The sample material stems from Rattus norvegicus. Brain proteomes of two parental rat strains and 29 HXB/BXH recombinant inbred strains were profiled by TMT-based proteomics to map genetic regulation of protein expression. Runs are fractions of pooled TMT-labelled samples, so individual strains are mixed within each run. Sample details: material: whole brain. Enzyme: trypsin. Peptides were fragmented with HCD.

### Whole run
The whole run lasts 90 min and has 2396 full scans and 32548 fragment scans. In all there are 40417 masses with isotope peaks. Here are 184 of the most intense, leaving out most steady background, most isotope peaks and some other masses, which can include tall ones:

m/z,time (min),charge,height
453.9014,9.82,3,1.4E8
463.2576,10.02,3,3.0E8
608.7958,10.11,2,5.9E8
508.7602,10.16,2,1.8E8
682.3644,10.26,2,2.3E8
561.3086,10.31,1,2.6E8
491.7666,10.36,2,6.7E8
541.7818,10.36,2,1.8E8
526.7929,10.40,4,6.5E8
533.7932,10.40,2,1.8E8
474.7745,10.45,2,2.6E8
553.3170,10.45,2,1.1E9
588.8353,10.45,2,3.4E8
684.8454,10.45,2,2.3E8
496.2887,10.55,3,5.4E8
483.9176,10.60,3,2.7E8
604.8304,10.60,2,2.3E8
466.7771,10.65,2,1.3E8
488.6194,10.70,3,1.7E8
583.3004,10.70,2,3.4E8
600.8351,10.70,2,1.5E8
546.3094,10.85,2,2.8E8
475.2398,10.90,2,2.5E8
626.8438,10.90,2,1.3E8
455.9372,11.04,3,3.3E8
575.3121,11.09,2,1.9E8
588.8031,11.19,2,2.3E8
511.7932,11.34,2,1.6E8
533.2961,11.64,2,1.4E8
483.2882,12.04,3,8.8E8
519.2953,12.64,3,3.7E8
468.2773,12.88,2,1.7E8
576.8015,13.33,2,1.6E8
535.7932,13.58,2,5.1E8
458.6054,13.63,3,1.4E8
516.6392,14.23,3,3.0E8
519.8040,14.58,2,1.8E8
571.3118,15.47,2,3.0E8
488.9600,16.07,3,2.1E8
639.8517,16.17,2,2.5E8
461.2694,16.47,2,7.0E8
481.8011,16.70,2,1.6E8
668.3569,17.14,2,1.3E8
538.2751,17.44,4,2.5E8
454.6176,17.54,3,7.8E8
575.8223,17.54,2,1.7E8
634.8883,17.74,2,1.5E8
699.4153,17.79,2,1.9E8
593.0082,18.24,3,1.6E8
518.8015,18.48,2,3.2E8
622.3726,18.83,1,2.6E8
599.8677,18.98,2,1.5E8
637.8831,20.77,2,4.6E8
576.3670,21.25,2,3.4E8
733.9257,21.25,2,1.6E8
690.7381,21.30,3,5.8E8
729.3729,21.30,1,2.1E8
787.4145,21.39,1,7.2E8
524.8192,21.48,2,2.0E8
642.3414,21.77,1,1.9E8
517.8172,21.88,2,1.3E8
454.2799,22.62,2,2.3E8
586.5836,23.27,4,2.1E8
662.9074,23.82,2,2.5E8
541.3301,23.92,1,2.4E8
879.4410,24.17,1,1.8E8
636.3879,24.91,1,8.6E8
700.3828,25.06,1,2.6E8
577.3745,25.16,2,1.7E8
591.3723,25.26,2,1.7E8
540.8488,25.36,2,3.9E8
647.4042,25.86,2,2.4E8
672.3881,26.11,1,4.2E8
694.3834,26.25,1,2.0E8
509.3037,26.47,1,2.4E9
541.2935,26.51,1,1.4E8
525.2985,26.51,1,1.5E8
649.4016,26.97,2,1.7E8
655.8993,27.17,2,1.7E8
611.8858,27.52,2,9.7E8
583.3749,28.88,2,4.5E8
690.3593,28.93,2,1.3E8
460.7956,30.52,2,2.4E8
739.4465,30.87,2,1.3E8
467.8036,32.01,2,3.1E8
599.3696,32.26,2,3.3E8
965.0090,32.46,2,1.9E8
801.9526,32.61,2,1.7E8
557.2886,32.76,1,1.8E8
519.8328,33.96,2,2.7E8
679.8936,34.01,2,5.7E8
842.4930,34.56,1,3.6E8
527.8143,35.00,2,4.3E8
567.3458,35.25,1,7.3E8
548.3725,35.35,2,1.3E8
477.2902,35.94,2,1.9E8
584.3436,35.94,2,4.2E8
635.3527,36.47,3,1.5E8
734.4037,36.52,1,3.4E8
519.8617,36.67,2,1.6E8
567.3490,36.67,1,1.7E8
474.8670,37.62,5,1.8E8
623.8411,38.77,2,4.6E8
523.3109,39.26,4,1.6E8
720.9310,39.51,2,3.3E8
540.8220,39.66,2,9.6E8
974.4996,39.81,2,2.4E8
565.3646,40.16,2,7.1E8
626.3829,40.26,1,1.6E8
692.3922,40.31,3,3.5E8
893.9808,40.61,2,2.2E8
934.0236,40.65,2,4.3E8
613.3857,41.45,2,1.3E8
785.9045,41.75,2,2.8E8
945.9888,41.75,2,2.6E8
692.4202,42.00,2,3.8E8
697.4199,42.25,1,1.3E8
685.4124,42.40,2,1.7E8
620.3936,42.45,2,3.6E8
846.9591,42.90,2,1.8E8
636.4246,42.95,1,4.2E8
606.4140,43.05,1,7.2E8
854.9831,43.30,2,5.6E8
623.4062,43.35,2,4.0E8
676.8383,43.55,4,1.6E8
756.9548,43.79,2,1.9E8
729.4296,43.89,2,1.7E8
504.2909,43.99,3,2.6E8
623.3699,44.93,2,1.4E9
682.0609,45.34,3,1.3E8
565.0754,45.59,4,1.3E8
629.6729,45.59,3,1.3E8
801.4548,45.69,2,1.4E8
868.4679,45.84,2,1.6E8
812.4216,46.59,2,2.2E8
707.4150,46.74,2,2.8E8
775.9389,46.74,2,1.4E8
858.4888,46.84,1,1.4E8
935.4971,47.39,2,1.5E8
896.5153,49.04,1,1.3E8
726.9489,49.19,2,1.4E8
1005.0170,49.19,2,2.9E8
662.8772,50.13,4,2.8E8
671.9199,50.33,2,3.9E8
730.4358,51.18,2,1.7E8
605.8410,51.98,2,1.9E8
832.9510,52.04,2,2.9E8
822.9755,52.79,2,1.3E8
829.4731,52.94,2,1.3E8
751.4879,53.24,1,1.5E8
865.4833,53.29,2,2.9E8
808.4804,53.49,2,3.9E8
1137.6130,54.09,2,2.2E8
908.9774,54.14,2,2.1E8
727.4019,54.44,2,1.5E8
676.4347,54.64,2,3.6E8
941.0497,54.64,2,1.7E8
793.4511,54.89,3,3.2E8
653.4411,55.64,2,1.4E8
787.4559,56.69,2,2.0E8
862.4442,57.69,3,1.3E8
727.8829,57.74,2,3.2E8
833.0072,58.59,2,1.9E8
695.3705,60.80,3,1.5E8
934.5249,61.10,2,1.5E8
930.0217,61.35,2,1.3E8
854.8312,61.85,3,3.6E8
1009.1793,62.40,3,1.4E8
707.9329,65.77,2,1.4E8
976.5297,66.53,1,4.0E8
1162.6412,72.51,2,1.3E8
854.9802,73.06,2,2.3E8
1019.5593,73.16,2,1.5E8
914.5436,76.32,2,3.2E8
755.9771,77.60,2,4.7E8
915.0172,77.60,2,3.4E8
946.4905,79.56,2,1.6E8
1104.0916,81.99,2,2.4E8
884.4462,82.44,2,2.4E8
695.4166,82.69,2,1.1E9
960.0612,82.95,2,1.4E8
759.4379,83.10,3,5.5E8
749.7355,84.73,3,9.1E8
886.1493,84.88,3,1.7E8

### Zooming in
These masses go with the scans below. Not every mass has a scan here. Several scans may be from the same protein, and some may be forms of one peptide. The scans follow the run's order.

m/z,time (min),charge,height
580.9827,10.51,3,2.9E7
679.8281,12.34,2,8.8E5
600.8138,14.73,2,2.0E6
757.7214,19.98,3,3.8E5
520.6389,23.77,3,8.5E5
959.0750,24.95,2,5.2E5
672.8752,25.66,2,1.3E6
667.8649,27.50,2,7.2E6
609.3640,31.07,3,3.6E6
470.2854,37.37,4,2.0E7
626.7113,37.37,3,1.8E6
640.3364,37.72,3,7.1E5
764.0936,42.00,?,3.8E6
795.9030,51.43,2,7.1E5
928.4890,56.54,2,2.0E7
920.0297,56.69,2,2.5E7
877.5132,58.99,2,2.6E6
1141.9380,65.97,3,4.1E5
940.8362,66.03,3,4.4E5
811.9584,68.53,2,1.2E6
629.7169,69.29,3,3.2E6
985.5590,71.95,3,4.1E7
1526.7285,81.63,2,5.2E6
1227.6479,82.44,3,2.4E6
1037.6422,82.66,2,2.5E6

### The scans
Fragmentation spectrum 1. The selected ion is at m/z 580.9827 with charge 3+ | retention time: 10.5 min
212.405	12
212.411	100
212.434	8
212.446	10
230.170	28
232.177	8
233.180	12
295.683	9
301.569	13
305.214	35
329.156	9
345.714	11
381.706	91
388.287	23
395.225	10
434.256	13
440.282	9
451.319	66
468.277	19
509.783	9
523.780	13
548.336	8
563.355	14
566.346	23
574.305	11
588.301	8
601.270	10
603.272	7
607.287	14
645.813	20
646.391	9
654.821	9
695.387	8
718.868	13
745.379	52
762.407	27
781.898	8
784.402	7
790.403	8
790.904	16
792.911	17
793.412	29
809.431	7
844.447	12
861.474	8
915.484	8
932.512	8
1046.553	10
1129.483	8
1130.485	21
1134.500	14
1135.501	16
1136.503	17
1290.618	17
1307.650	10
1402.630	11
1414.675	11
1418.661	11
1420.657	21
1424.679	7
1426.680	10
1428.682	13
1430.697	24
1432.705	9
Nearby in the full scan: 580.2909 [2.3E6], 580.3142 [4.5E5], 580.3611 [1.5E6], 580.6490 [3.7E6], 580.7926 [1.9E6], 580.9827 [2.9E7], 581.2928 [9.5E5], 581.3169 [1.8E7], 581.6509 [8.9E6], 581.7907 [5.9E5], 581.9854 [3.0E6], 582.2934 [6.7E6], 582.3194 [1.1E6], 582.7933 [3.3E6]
Matched peaks: 295.683 [b2^2] | 305.214 [intact tag] | 329.156 [internal-RGD] | 381.706 [b4^2] | 434.256 [b1] | 451.319 [y1] | 523.780 [b7^2] | 548.336 [y2-18] | 566.346 [y2] | 588.301 [b8^2] | 645.813 [b9^2] | 695.387 [y3] | 745.379 [b4-17] | 762.407 [b4] | 809.431 [y4] | 844.447 [b5-17] | 861.474 [b5] | 915.484 [b6-17] | 932.512 [b6] | 1046.553 [b7] | 1290.618 [b9]
Suggested sequence: [+304.2071]-ERGDVANEDK[+304.2071]
Confidence: 99%
Protein: Multiple PDZ domain protein (Mpdz, O55164)

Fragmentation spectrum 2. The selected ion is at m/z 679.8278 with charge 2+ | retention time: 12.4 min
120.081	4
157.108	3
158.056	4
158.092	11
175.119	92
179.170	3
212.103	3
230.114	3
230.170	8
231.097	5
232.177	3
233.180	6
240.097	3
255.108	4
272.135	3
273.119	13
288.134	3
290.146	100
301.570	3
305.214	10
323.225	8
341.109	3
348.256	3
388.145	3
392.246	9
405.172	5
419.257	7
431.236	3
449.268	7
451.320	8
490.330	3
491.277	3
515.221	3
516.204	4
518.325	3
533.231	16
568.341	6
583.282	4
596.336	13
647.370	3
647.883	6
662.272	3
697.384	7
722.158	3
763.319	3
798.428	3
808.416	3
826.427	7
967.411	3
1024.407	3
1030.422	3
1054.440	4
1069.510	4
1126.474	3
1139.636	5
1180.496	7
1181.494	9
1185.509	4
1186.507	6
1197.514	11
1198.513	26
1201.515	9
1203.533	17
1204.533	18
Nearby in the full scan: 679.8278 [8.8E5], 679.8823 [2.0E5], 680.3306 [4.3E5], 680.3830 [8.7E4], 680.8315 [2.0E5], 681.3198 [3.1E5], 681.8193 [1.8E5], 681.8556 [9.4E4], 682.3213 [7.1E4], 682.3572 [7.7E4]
Matched peaks: 157.108 [y1-18] | 158.092 [y1-17] | 175.119 [y1] | 272.135 [y2-18] | 273.119 [y2-17] | 290.146 [y2] | 305.214 [intact tag] | 388.145 [y3-17] | 392.246 [b1] | 405.172 [y3] | 515.221 [y4-18] | 516.204 [y4-17] | 533.231 [y4] | 798.428 [a5] | 808.416 [b5-18] | 826.427 [b5] | 967.411 [y8] | 1069.510 [b7]
Suggested sequence: [+304.2071]-SM[+15.9949]SSLQDDR
Confidence: 60%
Protein: Golgin B1 (Golgb1, G3V6A8), if the peptide is right

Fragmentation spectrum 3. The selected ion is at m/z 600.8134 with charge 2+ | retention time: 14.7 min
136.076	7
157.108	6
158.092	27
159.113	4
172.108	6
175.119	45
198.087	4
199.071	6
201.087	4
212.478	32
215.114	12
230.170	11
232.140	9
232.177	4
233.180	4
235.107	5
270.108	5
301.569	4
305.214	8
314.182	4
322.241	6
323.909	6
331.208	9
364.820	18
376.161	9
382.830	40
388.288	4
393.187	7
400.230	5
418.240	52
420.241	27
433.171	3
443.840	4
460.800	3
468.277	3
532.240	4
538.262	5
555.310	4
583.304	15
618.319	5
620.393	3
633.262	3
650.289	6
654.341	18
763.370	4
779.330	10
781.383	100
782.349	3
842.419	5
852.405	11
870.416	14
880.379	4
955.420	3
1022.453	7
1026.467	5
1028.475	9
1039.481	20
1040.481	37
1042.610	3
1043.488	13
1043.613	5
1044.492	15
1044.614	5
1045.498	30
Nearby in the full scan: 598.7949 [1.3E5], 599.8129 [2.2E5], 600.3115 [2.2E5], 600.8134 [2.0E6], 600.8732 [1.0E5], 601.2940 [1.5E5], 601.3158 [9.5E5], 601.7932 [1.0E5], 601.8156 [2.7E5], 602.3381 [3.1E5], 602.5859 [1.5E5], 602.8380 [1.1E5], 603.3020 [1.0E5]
Matched peaks: 136.076 [imm Y] | 157.108 [y1-18] | 158.092 [y1-17] | 175.119 [y1] | 201.087 [internal-AE] | 215.114 [y2-17] | 232.140 [y2] | 235.107 [internal-YA] | 305.214 [intact tag] | 314.182 [y3-17] | 331.208 [y3] | 400.230 [y4-18] | 418.240 [y4] | 420.241 [b1] | 555.310 [a2] | 583.304 [b2] | 618.319 [y6] | 654.341 [b3] | 763.370 [y7-18] | 781.383 [y7] | 842.419 [a5] | 852.405 [b5-18] | 870.416 [b5]
Suggested sequence: [+304.2071]-DYAESVGR
Confidence: 99%
Protein: Nuclear receptor coactivator 5 (Ncoa5, A0A8I6AHM9)

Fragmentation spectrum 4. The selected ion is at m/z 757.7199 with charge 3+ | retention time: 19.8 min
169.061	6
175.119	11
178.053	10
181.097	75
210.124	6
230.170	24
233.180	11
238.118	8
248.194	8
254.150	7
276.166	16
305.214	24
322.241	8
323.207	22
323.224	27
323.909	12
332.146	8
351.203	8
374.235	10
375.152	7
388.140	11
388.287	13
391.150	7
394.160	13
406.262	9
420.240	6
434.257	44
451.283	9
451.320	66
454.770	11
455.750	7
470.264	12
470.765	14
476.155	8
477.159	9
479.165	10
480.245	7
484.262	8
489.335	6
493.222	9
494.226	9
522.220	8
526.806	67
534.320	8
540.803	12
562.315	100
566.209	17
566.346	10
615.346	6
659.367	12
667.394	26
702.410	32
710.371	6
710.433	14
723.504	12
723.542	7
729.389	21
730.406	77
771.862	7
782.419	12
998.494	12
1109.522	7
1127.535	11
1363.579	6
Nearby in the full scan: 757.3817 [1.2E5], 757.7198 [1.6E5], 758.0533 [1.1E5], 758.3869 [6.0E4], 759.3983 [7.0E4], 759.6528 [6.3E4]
Matched peaks: 305.214 [intact tag] | 406.262 [a1] | 434.257 [b1] | 451.320 [y1] | 534.320 [a2] | 562.315 [b2] | 566.346 [y2] | 659.367 [b3] | 667.394 [y3] | 702.410 [a4] | 730.406 [b4] | 782.419 [y4] | 998.494 [y6] | 1109.522 [y7-18] | 1127.535 [y7]
Suggested sequence: [+304.2071]-EQPAPM[+15.9949]GLESEDTDK[+304.2071]
Confidence: 90%
Protein: 5'-(N(7)-methylguanosine 5'-triphospho)-[mRNA] hydrolase (Dcp1a, D4AE80)

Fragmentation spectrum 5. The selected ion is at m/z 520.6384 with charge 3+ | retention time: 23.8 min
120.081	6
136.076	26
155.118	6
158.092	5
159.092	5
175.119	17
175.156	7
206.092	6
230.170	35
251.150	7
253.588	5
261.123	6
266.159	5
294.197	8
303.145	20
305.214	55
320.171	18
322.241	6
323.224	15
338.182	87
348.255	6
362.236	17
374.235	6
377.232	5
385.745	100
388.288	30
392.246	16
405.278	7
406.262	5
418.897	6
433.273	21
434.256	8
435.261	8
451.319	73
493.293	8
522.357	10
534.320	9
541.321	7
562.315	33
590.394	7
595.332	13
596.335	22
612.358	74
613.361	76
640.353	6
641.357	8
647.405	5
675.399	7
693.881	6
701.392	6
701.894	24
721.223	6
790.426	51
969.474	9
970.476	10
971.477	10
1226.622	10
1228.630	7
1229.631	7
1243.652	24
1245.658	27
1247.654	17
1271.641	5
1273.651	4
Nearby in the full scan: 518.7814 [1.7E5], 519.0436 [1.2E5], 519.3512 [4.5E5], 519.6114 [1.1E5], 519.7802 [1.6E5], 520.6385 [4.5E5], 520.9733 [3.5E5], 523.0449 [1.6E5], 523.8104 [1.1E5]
Matched peaks: 136.076 [imm Y] | 305.214 [intact tag] | 362.236 [b1] | 377.232 [y3-17^2] | 385.745 [y3^2] | 405.278 [a2] | 433.273 [b2] | 434.256 [y4-18^2] | 451.319 [y1] | 534.320 [a3] | 562.315 [b3] | 590.394 [y2-17] | 647.405 [a4] | 675.399 [b4] | 790.426 [b5]
Suggested sequence: [+304.2071]-GAELDYRK[+304.2071]
Confidence: 80%
Protein: Tubulin-specific chaperone E (Tbce, Q5FVQ9), if the peptide is right

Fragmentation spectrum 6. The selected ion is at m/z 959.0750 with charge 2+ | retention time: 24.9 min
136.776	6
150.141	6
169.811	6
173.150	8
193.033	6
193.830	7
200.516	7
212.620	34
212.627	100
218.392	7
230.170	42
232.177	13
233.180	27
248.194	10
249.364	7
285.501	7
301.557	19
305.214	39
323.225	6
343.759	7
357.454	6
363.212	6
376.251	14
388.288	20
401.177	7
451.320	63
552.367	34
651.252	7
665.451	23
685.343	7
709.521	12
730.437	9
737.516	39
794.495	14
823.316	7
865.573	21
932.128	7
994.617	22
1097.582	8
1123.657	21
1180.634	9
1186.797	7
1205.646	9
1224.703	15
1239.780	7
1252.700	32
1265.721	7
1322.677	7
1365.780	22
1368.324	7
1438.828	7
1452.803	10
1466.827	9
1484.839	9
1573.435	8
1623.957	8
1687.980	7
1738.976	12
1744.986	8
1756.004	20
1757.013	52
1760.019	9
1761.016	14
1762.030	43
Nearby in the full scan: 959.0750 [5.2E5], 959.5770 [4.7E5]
Matched peaks: 305.214 [intact tag] | 451.320 [y1] | 552.367 [y2] | 665.451 [y3] | 709.521 [a1] | 737.516 [b1] | 794.495 [y4] | 865.573 [b2] | 994.617 [b3] | 1123.657 [b4] | 1180.634 [y7] | 1224.703 [a5] | 1252.700 [b5] | 1365.780 [b6] | 1438.828 [a7] | 1466.827 [b7]
Suggested sequence: [+304.2071]-K[+304.2071]QEEELTK[+304.2071]
Confidence: 99%
Protein: UBX domain-containing protein 4 (Ubxn4, Q5HZY0)

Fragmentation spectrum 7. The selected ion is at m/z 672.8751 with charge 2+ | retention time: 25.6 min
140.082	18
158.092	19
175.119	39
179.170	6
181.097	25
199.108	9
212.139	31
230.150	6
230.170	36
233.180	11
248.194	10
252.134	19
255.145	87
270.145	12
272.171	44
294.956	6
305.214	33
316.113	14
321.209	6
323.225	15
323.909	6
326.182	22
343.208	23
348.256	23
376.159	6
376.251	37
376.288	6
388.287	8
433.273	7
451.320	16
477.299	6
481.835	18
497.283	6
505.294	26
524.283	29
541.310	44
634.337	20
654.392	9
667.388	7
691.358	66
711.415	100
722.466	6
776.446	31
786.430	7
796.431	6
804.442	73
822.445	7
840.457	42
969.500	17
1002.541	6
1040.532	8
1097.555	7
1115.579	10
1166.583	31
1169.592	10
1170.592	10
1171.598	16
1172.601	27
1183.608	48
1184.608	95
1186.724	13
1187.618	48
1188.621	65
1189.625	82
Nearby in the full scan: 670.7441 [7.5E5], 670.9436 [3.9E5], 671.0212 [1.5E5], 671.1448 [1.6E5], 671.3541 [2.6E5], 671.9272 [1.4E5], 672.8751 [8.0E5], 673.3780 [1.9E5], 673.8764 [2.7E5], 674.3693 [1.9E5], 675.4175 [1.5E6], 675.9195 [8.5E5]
Matched peaks: 158.092 [y1-17] | 175.119 [y1] | 181.097 [internal-PT-18] | 199.108 [internal-PT] | 252.134 [internal-PTA-18] | 255.145 [y2-17] | 270.145 [internal-PTA] | 272.171 [y2] | 305.214 [intact tag] | 316.113 [internal-EEG] | 326.182 [y3-17] | 343.208 [y3] | 348.256 [a1] | 376.251 [b1] | 477.299 [a2] | 505.294 [b2] | 524.283 [y5-17] | 541.310 [y5] | 634.337 [b3] | 654.392 [y6] | 691.358 [b4] | 711.415 [y7] | 776.446 [a5] | 786.430 [b5-18] | 804.442 [b5] | 822.445 [y8-18] | 840.457 [y8] | 969.500 [y9] | 1002.541 [b7]
Suggested sequence: [+304.2071]-AEEGLPTAPR
Confidence: 99%
Protein: UPF0688 protein C1orf174 homolog (Q5M951)

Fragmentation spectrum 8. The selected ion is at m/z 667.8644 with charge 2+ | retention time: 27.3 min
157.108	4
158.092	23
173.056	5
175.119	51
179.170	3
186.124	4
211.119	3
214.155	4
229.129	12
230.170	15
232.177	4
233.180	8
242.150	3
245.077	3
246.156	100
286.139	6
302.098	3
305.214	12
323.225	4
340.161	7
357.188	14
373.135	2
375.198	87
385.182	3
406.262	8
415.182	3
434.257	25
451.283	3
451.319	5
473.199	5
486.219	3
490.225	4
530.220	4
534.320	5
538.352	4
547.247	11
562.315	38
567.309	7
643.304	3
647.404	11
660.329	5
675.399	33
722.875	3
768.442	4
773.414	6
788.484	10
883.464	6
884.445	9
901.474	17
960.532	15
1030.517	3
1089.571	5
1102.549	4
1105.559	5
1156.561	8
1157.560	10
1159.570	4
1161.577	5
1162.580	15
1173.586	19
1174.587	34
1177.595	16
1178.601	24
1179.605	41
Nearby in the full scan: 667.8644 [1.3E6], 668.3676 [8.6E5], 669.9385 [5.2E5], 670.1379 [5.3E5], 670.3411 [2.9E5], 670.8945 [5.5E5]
Matched peaks: 157.108 [y1-18] | 158.092 [y1-17] | 173.056 [internal-GD] | 175.119 [y1] | 214.155 [internal-QI-28] | 229.129 [y2-17] | 242.150 [internal-QI] | 245.077 [internal-DE] | 246.156 [y2] | 286.139 [internal-LGD] | 302.098 [internal-GDE] | 305.214 [intact tag] | 357.188 [y3-18] | 373.135 [internal-GDEA] | 375.198 [y3] | 406.262 [a1] | 415.182 [internal-LGDE] | 434.257 [b1] | 473.199 [y4-17] | 490.225 [y4] | 530.220 [y5-17] | 534.320 [a2] | 547.247 [y5] | 562.315 [b2] | 643.304 [y6-17] | 647.404 [a3] | 660.329 [y6] | 675.399 [b3] | 773.414 [y7] | 788.484 [b4] | 883.464 [y8-18] | 884.445 [y8-17] | 901.474 [y8] | 960.532 [b6] | 1089.571 [b7]
Suggested sequence: [+304.2071]-EQILGDEAR
Confidence: 99%
Protein: Mannosyl-oligosaccharide glucosidase (Mogs, O88941)

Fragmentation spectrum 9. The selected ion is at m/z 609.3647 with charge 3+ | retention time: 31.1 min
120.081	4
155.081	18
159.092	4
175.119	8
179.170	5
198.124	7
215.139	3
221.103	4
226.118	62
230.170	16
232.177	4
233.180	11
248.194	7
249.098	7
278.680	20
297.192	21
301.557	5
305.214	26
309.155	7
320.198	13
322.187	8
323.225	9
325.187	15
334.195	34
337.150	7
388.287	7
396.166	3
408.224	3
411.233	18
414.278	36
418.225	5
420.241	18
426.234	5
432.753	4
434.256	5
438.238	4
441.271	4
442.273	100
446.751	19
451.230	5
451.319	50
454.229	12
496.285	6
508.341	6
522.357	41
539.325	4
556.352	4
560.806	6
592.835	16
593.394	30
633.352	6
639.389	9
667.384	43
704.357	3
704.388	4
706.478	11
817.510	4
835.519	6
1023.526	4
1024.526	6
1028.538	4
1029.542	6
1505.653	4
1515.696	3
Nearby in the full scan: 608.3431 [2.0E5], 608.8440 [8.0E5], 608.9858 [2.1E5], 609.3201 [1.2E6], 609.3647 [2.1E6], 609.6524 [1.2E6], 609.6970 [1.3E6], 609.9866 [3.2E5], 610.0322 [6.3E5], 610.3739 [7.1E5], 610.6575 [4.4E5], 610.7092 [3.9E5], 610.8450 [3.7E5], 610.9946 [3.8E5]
Matched peaks: 155.081 [internal-PG] | 198.124 [internal-PQ-28] | 226.118 [internal-PQ] | 305.214 [intact tag] | 325.187 [b3-18^2] | 334.195 [b3^2] | 411.233 [b5^2] | 414.278 [a1] | 438.238 [b6-17^2] | 442.273 [b1] | 446.751 [b6^2] | 451.230 [internal-PQPGA] | 451.319 [y1] | 454.229 [internal-PGAVE] | 496.285 [b7^2] | 522.357 [y2] | 539.325 [b2] | 560.806 [b8^2] | 593.394 [y3] | 639.389 [a3] | 667.384 [b3] | 706.478 [y4] | 817.510 [y5-18] | 835.519 [y5]
Suggested sequence: [+304.2071]-HPQPGAVELAAK[+304.2071]
Confidence: 99%
Protein: Multifunctional protein CAD (Cad, A0A8I5ZMM2)

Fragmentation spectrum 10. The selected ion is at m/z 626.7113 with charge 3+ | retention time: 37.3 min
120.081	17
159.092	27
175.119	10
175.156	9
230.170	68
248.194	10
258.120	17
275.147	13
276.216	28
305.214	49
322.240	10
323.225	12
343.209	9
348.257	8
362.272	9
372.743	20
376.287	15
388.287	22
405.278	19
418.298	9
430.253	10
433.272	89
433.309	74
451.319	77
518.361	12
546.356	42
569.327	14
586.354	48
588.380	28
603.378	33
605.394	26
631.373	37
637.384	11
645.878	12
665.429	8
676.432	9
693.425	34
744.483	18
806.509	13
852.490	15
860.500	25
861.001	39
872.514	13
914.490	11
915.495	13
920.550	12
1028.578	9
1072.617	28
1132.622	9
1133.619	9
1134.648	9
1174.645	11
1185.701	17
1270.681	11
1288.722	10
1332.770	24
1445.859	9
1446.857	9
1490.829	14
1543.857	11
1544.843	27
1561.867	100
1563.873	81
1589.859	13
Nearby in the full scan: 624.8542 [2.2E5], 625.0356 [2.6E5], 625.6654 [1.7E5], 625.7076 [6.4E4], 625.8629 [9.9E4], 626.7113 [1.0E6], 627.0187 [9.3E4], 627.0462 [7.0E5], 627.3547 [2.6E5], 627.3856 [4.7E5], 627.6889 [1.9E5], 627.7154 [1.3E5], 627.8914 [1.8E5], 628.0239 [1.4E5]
Matched peaks: 120.081 [imm F] | 305.214 [intact tag] | 372.743 [y3^2] | 405.278 [a1] | 430.253 [y4^2] | 433.272 [b1] | 433.309 [y1-18] | 451.319 [y1] | 518.361 [a2] | 546.356 [b2] | 588.380 [y2] | 645.878 [b9^2] | 665.429 [a3] | 693.425 [b3] | 744.483 [y3] | 806.509 [b4] | 920.550 [b6] | 1072.617 [y7] | 1134.648 [b8] | 1185.701 [y8] | 1332.770 [y9] | 1445.859 [y10] | 1446.857 [y10+i]
Suggested sequence: [+304.2071]-QIFLGGVDRHK[+304.2071]
Confidence: 99%
Protein: ADP/ATP translocase 1 (Slc25a4, Q05962)

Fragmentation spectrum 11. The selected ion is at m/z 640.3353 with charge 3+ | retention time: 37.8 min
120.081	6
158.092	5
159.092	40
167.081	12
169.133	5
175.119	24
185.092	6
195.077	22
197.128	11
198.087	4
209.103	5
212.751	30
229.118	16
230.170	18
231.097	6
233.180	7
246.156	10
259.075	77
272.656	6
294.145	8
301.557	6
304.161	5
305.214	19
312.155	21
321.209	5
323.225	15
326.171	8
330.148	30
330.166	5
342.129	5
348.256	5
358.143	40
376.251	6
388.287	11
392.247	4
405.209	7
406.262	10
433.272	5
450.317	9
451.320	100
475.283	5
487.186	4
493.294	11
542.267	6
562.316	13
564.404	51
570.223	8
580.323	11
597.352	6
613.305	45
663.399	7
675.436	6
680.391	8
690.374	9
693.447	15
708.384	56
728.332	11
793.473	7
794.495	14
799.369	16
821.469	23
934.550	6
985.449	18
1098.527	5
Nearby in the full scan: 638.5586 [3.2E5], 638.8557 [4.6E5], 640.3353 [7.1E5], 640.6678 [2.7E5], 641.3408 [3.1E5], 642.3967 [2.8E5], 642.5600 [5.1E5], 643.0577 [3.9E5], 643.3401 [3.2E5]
Matched peaks: 158.092 [y1-17] | 159.092 [imm W] | 175.119 [y1] | 304.161 [y2] | 305.214 [intact tag] | 405.209 [y3] | 406.262 [b1] | 475.283 [b2-18] | 493.294 [b2] | 542.267 [y4] | 562.316 [b3-18] | 580.323 [b3] | 613.305 [y5] | 680.391 [a4] | 690.374 [b4-18] | 708.384 [b4] | 728.332 [y6] | 793.473 [a5] | 799.369 [y7] | 821.469 [b5] | 934.550 [b6] | 985.449 [y8] | 1098.527 [y9]
Suggested sequence: [+304.2071]-TSSQLLWADAHTER
Confidence: 99%
Protein: Low-density lipoprotein receptor-related protein 4 (Lrp4, Q9QYP1)

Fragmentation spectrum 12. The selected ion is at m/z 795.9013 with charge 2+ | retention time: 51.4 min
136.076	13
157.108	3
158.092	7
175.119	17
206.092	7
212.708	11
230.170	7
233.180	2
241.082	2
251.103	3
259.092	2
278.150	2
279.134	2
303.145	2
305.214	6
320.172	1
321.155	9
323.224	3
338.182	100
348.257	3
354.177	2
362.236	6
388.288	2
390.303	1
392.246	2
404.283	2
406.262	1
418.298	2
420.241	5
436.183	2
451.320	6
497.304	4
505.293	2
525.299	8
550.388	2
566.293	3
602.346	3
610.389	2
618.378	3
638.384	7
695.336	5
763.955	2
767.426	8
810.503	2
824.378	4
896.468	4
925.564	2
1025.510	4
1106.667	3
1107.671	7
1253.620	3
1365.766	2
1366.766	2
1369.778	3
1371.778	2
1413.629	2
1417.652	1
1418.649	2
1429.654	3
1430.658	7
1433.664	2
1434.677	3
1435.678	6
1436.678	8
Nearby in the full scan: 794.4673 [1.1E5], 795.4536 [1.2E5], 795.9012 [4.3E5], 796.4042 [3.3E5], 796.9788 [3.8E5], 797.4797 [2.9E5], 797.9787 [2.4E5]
Matched peaks: 136.076 [imm Y] | 157.108 [y1-18] | 158.092 [y1-17] | 175.119 [y1] | 241.082 [internal-EE-18] | 259.092 [internal-EE] | 305.214 [intact tag] | 320.172 [y2-18] | 321.155 [y2-17] | 338.182 [y2] | 362.236 [b1] | 436.183 [y3-17] | 497.304 [a2] | 525.299 [b2] | 566.293 [y4] | 610.389 [a3] | 638.384 [b3] | 695.336 [y5] | 767.426 [b4] | 824.378 [y6] | 896.468 [b5] | 1025.510 [b6] | 1253.620 [b8]
Suggested sequence: [+304.2071]-GYLEEELDYR
Confidence: 99%
Protein: Janus kinase and microtubule interacting protein 2 (Jakmip2, A0A0G2JT21)

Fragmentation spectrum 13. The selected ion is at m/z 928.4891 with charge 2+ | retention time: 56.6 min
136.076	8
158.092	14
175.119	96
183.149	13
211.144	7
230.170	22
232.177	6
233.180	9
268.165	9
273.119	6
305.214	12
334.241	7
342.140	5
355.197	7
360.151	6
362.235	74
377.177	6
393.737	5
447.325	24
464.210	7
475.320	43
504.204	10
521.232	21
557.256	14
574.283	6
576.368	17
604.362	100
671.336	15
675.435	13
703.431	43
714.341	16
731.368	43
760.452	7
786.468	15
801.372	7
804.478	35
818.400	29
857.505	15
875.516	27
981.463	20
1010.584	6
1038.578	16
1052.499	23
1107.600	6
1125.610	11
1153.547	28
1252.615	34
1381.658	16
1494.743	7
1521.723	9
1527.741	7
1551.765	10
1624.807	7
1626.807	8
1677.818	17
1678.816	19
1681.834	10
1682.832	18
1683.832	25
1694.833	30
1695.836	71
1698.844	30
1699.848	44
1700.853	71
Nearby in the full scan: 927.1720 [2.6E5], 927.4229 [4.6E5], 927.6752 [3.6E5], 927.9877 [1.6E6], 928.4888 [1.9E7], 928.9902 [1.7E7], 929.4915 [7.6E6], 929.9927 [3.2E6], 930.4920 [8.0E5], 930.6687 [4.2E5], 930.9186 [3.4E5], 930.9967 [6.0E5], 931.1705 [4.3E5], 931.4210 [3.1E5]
Matched peaks: 136.076 [imm Y] | 158.092 [y1-17] | 175.119 [y1] | 183.149 [internal-PL-28] | 211.144 [internal-PL] | 268.165 [internal-PLG] | 273.119 [y2-17] | 305.214 [intact tag] | 334.241 [a1] | 355.197 [internal-SPLG] | 360.151 [y3-17] | 362.235 [b1] | 377.177 [y3] | 447.325 [a2] | 464.210 [y4] | 475.320 [b2] | 504.204 [y5-17] | 521.232 [y5] | 557.256 [internal-PLGSSD] | 576.368 [a3] | 604.362 [b3] | 675.435 [a4] | 703.431 [b4] | 714.341 [y7-17] | 731.368 [y7] | 786.468 [b5-18] | 801.372 [y8-17] | 804.478 [b5] | 818.400 [y8] | 857.505 [b6-18] | 875.516 [b6] | 981.463 [y9] | 1010.584 [a7] | 1038.578 [b7] | 1052.499 [y10] | 1107.600 [b8-18] | 1125.610 [b8] | 1153.547 [y11] | 1252.615 [y12] | 1381.658 [y13] | 1494.743 [y14]
Suggested sequence: [+304.2071]-GLEVTAYSPLGSSDR
Confidence: 99%
Protein: Aldo-keto reductase family 1 member A1 (Akr1a1, P51635)

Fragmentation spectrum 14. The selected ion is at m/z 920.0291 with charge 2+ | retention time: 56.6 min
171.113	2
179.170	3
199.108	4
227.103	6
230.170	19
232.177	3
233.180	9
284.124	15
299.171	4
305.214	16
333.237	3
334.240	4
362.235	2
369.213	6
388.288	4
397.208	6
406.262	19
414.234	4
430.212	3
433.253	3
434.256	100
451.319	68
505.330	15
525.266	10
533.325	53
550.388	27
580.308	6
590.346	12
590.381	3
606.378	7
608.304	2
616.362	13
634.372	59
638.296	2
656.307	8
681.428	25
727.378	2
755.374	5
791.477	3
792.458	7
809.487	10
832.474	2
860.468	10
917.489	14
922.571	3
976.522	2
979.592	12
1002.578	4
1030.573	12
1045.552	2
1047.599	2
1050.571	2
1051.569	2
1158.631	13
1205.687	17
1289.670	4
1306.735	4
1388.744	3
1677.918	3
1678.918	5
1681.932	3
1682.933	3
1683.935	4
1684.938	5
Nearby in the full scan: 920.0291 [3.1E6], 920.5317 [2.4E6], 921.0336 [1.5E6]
Matched peaks: 171.113 [internal-GL] | 199.108 [internal-TP] | 227.103 [internal-PE] | 284.124 [internal-PEG] | 299.171 [internal-GLQ] | 305.214 [intact tag] | 397.208 [internal-PEGL] | 406.262 [a1] | 430.212 [internal-GLQM] | 434.256 [b1] | 451.319 [y1] | 505.330 [a2] | 525.266 [internal-PEGLQ] | 533.325 [b2] | 550.388 [y2] | 606.378 [a3] | 616.362 [b3-18] | 634.372 [b3] | 656.307 [internal-PEGLQM] | 681.428 [y3] | 791.477 [y4-18] | 792.458 [y4-17] | 809.487 [y4] | 832.474 [a5] | 860.468 [b5] | 917.489 [b6] | 922.571 [y5] | 979.592 [y6] | 1002.578 [a7] | 1030.573 [b7] | 1158.631 [b8] | 1205.687 [y8] | 1289.670 [b9] | 1306.735 [y9] | 1388.744 [b10]
Suggested sequence: [+304.2071]-EVTPEGLQMVK[+304.2071]
Confidence: 99%
Protein: Bifunctional phosphoribosylaminoimidazole carboxylase/phosphoribosylaminoimidazole succinocarboxamide synthetase (Paics, P51583)

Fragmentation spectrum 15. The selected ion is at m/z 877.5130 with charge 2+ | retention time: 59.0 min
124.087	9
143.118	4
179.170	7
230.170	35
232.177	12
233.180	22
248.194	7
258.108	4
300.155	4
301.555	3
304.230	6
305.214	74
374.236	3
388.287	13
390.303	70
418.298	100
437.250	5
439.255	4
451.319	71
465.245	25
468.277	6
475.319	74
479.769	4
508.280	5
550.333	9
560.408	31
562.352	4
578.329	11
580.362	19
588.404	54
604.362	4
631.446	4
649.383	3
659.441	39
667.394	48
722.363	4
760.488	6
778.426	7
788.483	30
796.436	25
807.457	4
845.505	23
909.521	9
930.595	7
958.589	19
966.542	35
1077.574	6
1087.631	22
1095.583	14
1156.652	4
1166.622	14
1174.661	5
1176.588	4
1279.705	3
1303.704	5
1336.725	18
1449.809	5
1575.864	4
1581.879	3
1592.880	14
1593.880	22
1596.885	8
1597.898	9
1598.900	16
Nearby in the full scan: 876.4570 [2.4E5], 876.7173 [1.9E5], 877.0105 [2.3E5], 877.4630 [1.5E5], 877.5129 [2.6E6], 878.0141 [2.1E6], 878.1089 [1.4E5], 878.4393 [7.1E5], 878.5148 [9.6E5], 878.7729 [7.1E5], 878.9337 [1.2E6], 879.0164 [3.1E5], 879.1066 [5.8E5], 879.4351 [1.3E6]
Matched peaks: 258.108 [internal-AEG] | 300.155 [internal-EGL] | 305.214 [intact tag] | 390.303 [a1] | 418.298 [b1] | 451.319 [y1] | 475.319 [b2] | 560.408 [a3] | 562.352 [y2-18] | 580.362 [y2] | 588.404 [b3] | 631.446 [a4] | 649.383 [y3-18] | 659.441 [b4] | 667.394 [y3] | 760.488 [a5] | 778.426 [y4-18] | 788.483 [b5] | 796.436 [y4] | 845.505 [b6] | 909.521 [y5] | 930.595 [a7] | 958.589 [b7] | 966.542 [y6] | 1077.574 [y7-18] | 1087.631 [b8] | 1095.583 [y7] | 1156.652 [b9-18] | 1166.622 [y8] | 1174.661 [b9] | 1279.705 [y9] | 1303.704 [b10] | 1336.725 [y10]
Suggested sequence: [+304.2071]-IGLAEGLESEK[+304.2071]
Confidence: 99%
Protein: Receptor-type tyrosine-protein phosphatase zeta (Ptprz1, Q62656)

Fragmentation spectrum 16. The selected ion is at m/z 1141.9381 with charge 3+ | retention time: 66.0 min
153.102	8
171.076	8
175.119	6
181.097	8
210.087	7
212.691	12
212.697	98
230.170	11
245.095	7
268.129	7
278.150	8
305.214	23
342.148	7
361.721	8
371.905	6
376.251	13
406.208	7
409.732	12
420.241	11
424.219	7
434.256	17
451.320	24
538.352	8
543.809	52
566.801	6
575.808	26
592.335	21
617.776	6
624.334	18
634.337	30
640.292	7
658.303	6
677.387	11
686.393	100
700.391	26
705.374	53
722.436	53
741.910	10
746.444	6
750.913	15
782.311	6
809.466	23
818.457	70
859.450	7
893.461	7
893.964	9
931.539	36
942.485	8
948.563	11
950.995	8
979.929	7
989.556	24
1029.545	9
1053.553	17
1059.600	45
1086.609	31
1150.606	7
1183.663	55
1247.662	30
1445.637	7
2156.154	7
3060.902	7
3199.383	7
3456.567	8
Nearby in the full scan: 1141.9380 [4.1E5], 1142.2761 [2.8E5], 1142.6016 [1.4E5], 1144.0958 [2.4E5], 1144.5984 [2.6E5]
Matched peaks: 305.214 [intact tag] | 342.148 [internal-PPM[+15.9949]] | 361.721 [y4^2] | 434.256 [b1] | 451.320 [y1] | 538.352 [y2] | 543.809 [y8-64^2] | 566.801 [y8-18^2] | 575.808 [y8^2] | 592.335 [y9-64^2] | 624.334 [y9^2] | 634.337 [b3] | 705.374 [b4] | 722.436 [y4] | 809.466 [y5] | 818.457 [b5] | 931.539 [b6] | 989.556 [y7-64] | 1053.553 [y7] | 1059.600 [b7] | 1086.609 [y8-64] | 1150.606 [y8] | 1183.663 [y9-64] | 1247.662 [y9]
Suggested sequence: [+304.2071]-EAEALLQSM[+15.9949]GLTTDSPIVPPPM[+15.9949]SPSSK[+304.2071]
Confidence: 99%
Protein: Isoform 2B of Cytoplasmic dynein 1 intermediate chain 2 (Dync1i2, Q62871-2) (or a close relative)

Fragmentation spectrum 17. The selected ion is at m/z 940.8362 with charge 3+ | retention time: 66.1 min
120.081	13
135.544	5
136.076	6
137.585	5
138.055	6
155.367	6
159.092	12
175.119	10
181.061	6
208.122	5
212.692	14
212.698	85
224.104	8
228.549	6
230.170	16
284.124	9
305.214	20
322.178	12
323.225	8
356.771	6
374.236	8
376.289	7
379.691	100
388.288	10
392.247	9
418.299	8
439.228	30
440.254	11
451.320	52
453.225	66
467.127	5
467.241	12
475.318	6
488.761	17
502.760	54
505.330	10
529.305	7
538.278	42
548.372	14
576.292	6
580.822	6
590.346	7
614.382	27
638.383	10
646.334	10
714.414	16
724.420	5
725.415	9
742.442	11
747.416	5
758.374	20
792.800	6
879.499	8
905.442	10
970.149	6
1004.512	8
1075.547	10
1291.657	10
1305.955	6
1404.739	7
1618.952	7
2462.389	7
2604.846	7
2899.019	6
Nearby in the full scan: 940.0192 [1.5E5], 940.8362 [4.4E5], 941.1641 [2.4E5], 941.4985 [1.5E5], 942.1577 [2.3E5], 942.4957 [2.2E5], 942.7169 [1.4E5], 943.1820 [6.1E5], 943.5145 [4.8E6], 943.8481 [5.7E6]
Matched peaks: 120.081 [imm F] | 136.076 [imm Y] | 284.124 [internal-PEG] | 305.214 [intact tag] | 322.178 [b3^2] | 379.691 [b4^2] | 392.247 [b1] | 440.254 [y4^2] | 451.320 [y1] | 453.225 [b5^2] | 502.760 [b6^2] | 529.305 [b2] | 538.278 [b7^2] | 614.382 [y2] | 646.334 [y8^2] | 725.415 [y3-17] | 742.442 [y3] | 758.374 [b4] | 879.499 [y4] | 905.442 [b5] | 1004.512 [b6] | 1075.547 [b7] | 1291.657 [y8] | 1404.739 [y9]
Suggested sequence: [+304.2071]-SHNDFVAILDLPEGEHQYK[+304.2071]
Confidence: 99%
Protein: 5'-AMP-activated protein kinase subunit beta-2 (Prkab2, Q9QZH4)

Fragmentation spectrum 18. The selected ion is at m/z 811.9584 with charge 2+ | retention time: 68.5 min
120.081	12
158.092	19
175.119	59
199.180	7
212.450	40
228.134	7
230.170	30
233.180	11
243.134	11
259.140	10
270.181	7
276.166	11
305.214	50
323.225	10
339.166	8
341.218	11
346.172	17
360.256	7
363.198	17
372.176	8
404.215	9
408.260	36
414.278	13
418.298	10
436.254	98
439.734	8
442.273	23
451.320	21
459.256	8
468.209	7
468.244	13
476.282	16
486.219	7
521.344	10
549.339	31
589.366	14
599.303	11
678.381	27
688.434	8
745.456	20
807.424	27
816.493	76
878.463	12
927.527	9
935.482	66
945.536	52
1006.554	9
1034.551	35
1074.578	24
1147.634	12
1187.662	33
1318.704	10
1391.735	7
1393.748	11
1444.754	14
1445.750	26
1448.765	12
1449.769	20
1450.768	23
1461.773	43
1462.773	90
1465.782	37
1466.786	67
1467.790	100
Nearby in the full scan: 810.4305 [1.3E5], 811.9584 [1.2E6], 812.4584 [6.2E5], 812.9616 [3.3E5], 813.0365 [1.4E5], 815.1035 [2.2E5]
Matched peaks: 158.092 [y1-17] | 175.119 [y1] | 228.134 [internal-AGV] | 243.134 [internal-IE] | 259.140 [y2-17] | 270.181 [internal-GVI] | 276.166 [y2] | 305.214 [intact tag] | 341.218 [internal-AGVI] | 346.172 [y3-17] | 363.198 [y3] | 372.176 [internal-IEE] | 408.260 [a1] | 436.254 [b1] | 459.256 [y4-17] | 476.282 [y4] | 521.344 [a2] | 549.339 [b2] | 589.366 [y5] | 678.381 [b3] | 688.434 [y6] | 745.456 [y7] | 807.424 [b4] | 816.493 [y8] | 878.463 [b5] | 927.527 [y9-18] | 935.482 [b6] | 945.536 [y9] | 1006.554 [a7] | 1034.551 [b7] | 1074.578 [y10] | 1147.634 [b8] | 1187.662 [y11]
Suggested sequence: [+304.2071]-MIEEAGVIISTR
Confidence: 99%
Protein: Cytosolic acyl coenzyme A thioester hydrolase (Acot7, Q64559)

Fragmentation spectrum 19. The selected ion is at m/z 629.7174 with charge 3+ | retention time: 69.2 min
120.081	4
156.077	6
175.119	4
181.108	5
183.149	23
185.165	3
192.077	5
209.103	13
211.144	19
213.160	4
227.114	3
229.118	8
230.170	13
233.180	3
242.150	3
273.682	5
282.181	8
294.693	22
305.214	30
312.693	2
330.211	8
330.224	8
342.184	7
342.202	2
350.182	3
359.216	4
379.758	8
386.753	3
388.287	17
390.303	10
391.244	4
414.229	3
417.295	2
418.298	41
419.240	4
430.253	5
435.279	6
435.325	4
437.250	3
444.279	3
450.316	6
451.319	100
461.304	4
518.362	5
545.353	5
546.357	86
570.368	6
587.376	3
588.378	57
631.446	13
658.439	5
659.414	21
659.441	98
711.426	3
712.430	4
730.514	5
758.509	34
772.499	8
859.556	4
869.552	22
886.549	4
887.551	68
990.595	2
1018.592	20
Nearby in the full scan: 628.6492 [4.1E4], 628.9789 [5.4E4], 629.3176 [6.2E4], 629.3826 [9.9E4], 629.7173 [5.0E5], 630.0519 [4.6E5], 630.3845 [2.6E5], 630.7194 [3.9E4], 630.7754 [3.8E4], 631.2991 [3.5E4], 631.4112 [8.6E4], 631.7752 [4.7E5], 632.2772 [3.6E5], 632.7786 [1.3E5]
Matched peaks: 181.108 [internal-AH-28] | 183.149 [internal-PL-28] | 185.165 [internal-LV-28] | 209.103 [internal-AH] | 211.144 [internal-PL] | 213.160 [internal-LV] | 229.118 [internal-VE] | 242.150 [internal-QL] | 282.181 [internal-PLA] | 294.693 [y2^2] | 305.214 [intact tag] | 330.211 [y3^2] | 342.184 [internal-MPL] | 342.202 [internal-LVE] | 386.753 [y4^2] | 390.303 [a1] | 418.298 [b1] | 419.240 [internal-PLAH] | 435.279 [y5^2] | 451.319 [y1] | 518.362 [a2] | 546.357 [b2] | 570.368 [y2-18] | 588.378 [y2] | 631.446 [a3] | 659.414 [y3] | 659.441 [b3] | 730.514 [a4] | 758.509 [b4] | 772.499 [y4] | 859.556 [a5] | 869.552 [y5] | 887.551 [b5] | 990.595 [a6] | 1018.592 [b6]
Suggested sequence: [+304.2071]-LQLVEMPLAHK[+304.2071]
Confidence: 99%
Protein: Serpin H1 (Serpinh1, P29457)

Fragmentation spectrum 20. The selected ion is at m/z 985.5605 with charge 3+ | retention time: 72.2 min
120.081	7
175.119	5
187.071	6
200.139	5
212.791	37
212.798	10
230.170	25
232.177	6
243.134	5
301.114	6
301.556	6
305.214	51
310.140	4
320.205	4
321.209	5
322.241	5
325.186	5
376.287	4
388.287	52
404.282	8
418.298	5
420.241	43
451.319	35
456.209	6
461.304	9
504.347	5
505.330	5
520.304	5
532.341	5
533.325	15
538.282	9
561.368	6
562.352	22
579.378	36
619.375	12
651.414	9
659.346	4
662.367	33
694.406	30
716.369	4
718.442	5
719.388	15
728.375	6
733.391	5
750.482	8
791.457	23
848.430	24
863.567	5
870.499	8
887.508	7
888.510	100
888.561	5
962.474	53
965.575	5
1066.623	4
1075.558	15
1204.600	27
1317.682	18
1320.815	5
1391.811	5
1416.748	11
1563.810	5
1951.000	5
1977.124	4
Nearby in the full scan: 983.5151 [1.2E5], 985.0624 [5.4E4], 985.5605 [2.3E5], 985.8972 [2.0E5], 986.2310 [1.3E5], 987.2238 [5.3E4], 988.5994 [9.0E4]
Matched peaks: 120.081 [imm F] | 187.071 [internal-EG] | 243.134 [internal-LE] | 301.114 [internal-GEN] | 305.214 [intact tag] | 310.140 [internal-PPD] | 420.241 [b1] | 451.319 [y1] | 504.347 [internal-AK[+304.2071]] | 505.330 [a2] | 533.325 [b2] | 561.368 [y2-18] | 562.352 [y2-17] | 579.378 [y2] | 651.414 [internal-FAK[+304.2071]] | 662.367 [b3] | 694.406 [y3] | 719.388 [b4] | 750.482 [internal-VFAK[+304.2071]] | 791.457 [y4] | 848.430 [b5] | 870.499 [y5-18] | 888.510 [y5] | 962.474 [b6] | 1075.558 [b7] | 1204.600 [b8] | 1317.682 [b9] | 1320.815 [y6] | 1416.748 [b10] | 1563.810 [b11]
Suggested sequence: [+304.2071]-DLEGENIEIVFAK[+304.2071]PPDQK[+304.2071]
Confidence: 99%
Protein: Heterogeneous nuclear ribonucleoprotein Q (Syncrip, Q7TP47)

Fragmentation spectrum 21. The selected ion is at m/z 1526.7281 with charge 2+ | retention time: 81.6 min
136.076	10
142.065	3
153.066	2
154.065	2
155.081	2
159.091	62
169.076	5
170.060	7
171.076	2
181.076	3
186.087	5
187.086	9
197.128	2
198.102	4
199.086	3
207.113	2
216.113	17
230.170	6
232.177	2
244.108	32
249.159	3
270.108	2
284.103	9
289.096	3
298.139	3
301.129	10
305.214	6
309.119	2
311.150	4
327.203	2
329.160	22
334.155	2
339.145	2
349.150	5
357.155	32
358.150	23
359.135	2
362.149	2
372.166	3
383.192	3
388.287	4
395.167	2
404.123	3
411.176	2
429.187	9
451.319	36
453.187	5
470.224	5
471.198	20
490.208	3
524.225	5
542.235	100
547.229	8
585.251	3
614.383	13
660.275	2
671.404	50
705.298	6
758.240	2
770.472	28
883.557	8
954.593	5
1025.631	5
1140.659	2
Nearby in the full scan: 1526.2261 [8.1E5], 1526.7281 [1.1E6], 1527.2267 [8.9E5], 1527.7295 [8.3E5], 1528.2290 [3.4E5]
Matched peaks: 136.076 [imm Y] | 153.066 [b2-18] | 159.091 [imm W] | 171.076 [b2] | 186.087 [internal-NA] | 216.113 [internal-GW-28] | 244.108 [internal-GW] | 289.096 [internal-C[+57.0215]Q] | 301.129 [internal-WN] | 305.214 [intact tag] | 329.160 [a3] | 339.145 [b3-18] | 349.150 [internal-NAY] | 357.155 [b3] | 358.150 [internal-GWN] | 372.166 [internal-WNA] | 404.123 [internal-C[+57.0215]QD] | 429.187 [internal-GWNA] | 451.319 [y1] | 453.187 [b4-18] | 471.198 [b4] | 524.225 [b5-18] | 542.235 [b5] | 614.383 [y2] | 671.404 [y3] | 705.298 [b6] | 770.472 [y4] | 883.557 [y5] | 954.593 [y6] | 1025.631 [y7] | 1140.659 [y8]
Suggested sequence: [+42.0106]-AGWNAYIDSLM[+15.9949]ADGTC[+57.0215]QDAAIVGYK[+304.2071]
Confidence: 99%
Protein: Profilin-1 (Pfn1, P62963)

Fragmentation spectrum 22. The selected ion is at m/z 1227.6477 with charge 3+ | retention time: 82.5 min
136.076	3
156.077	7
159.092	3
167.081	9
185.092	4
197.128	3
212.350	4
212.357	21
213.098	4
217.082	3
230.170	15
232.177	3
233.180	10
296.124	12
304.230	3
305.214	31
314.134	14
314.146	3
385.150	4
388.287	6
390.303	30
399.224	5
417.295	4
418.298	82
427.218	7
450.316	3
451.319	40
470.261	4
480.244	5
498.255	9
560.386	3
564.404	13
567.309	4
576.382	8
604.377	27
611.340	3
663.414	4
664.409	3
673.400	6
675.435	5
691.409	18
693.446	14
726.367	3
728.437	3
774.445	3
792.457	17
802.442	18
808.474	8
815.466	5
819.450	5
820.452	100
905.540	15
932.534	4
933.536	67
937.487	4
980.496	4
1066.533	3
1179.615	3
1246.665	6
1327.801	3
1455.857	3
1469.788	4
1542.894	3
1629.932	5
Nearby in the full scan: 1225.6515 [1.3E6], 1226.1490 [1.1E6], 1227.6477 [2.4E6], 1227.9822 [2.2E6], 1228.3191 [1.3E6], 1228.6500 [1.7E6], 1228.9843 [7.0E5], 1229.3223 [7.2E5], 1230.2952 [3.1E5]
Matched peaks: 136.076 [imm Y] | 159.092 [imm W] | 167.081 [internal-PS-18] | 185.092 [internal-PS] | 217.082 [internal-SE] | 296.124 [internal-PSE-18] | 305.214 [intact tag] | 314.134 [internal-PSE] | 390.303 [a1] | 418.298 [b1] | 427.218 [internal-SEIP] | 451.319 [y1] | 498.255 [internal-PSEIA] | 564.404 [y2] | 576.382 [a2] | 604.377 [b2] | 611.340 [internal-PSEIAI] | 663.414 [a3] | 664.409 [y6^2] | 673.400 [b3-18] | 675.435 [y3-18] | 691.409 [b3] | 693.446 [y3] | 728.437 [y8^2] | 792.457 [a4] | 802.442 [b4-18] | 808.474 [y4] | 815.466 [y10^2] | 820.452 [b4] | 905.540 [a5] | 933.536 [b5] | 1246.665 [b8] | 1327.801 [y6] | 1455.857 [y8] | 1542.894 [y9] | 1629.932 [y10]
Suggested sequence: [+304.2071]-LWSEIPSEIAIDDYDSSGASK[+304.2071]DEIK[+304.2071]
Confidence: 99%
Protein: Inositol 1,4,5-trisphosphate-gated calcium channel ITPR1 (Itpr1, P29994)

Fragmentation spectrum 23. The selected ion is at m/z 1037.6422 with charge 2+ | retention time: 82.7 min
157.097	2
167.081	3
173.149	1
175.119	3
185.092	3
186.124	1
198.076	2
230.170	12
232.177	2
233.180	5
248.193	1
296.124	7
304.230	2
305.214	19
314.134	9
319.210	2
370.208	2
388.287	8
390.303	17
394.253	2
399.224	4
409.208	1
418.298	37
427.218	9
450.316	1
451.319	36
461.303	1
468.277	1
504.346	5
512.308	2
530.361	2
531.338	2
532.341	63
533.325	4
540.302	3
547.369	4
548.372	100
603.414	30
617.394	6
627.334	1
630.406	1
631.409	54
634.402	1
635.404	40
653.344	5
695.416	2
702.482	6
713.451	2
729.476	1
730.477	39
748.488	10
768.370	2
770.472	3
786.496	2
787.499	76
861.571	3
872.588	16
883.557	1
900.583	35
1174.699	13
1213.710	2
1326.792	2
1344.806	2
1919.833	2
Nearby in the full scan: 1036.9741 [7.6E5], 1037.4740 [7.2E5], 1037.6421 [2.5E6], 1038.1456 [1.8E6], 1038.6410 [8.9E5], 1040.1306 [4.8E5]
Matched peaks: 157.097 [internal-VG] | 167.081 [internal-PS-18] | 185.092 [internal-PS] | 296.124 [internal-PSE-18] | 305.214 [intact tag] | 314.134 [internal-PSE] | 370.208 [internal-NVVG] | 390.303 [a1] | 418.298 [b1] | 427.218 [internal-IPSE] | 451.319 [y1] | 504.346 [a2] | 530.361 [y2-18] | 532.341 [b2] | 540.302 [internal-PSEII] | 548.372 [y2] | 603.414 [a3] | 617.394 [y3-18] | 627.334 [internal-PSEIIS] | 631.409 [b3] | 635.404 [y3] | 702.482 [a4] | 713.451 [b4-17] | 730.477 [b4] | 748.488 [y4] | 770.472 [b5-17] | 787.499 [b5] | 861.571 [y5] | 872.588 [a6] | 883.557 [b6-17] | 900.583 [b6] | 1174.699 [y8] | 1213.710 [b9] | 1326.792 [b10] | 1344.806 [y10]
Suggested sequence: [+304.2071]-LNVVGIPSEIISPK[+304.2071]
Confidence: 99%
Protein: Pyruvate dehydrogenase phosphatase regulatory subunit, mitochondrial (Pdpr, A0A8I5ZQQ3)

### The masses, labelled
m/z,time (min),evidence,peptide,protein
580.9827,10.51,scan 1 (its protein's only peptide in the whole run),[+304.2071]-ERGDVANEDK[+304.2071],Mpdz (rests on one peptide)
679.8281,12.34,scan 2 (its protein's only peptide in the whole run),[+304.2071]-SM[+15.9949]SSLQDDR (uncertain),"Golgb1, if the peptide is right (rests on one peptide)"
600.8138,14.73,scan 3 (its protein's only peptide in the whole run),[+304.2071]-DYAESVGR,Ncoa5 (rests on one peptide)
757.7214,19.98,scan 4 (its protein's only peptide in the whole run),[+304.2071]-EQPAPM[+15.9949]GLESEDTDK[+304.2071],Dcp1a (rests on one peptide)
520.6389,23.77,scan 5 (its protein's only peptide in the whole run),[+304.2071]-GAELDYRK[+304.2071] (uncertain),"Tbce, if the peptide is right (rests on one peptide)"
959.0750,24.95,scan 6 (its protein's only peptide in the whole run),[+304.2071]-K[+304.2071]QEEELTK[+304.2071],Ubxn4 (rests on one peptide)
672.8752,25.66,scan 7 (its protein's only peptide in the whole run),[+304.2071]-AEEGLPTAPR,UPF0688 protein C1orf174 homolog (Q5M951) (rests on one peptide)
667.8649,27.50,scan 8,[+304.2071]-EQILGDEAR,Mogs
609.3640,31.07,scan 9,[+304.2071]-HPQPGAVELAAK[+304.2071],Cad
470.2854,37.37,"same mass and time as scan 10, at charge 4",[+304.2071]-QIFLGGVDRHK[+304.2071],Slc25a4
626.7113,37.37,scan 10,[+304.2071]-QIFLGGVDRHK[+304.2071],Slc25a4
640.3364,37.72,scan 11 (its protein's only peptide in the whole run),[+304.2071]-TSSQLLWADAHTER,Lrp4 (rests on one peptide)
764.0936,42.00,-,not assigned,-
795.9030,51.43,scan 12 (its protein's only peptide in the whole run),[+304.2071]-GYLEEELDYR,Jakmip2 (rests on one peptide)
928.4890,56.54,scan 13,[+304.2071]-GLEVTAYSPLGSSDR,Akr1a1
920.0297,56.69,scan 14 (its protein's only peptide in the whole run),[+304.2071]-EVTPEGLQMVK[+304.2071],Paics (rests on one peptide)
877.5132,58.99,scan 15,[+304.2071]-IGLAEGLESEK[+304.2071],Ptprz1
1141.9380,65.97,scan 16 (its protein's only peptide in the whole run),[+304.2071]-EAEALLQSM[+15.9949]GLTTDSPIVPPPM[+15.9949]SPSSK[+304.2071],Dync1i2 (or a close relative) (rests on one peptide)
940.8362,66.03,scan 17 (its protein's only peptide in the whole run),[+304.2071]-SHNDFVAILDLPEGEHQYK[+304.2071],Prkab2 (rests on one peptide)
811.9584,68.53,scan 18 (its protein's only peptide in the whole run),[+304.2071]-MIEEAGVIISTR,Acot7 (rests on one peptide)
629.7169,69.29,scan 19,[+304.2071]-LQLVEMPLAHK[+304.2071],Serpinh1
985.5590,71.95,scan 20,[+304.2071]-DLEGENIEIVFAK[+304.2071]PPDQK[+304.2071],Syncrip
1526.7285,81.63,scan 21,[+42.0106]-AGWNAYIDSLM[+15.9949]ADGTC[+57.0215]QDAAIVGYK[+304.2071],Pfn1
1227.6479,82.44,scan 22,[+304.2071]-LWSEIPSEIAIDDYDSSGASK[+304.2071]DEIK[+304.2071],Itpr1
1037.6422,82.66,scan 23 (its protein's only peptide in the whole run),[+304.2071]-LNVVGIPSEIISPK[+304.2071],Pdpr (rests on one peptide)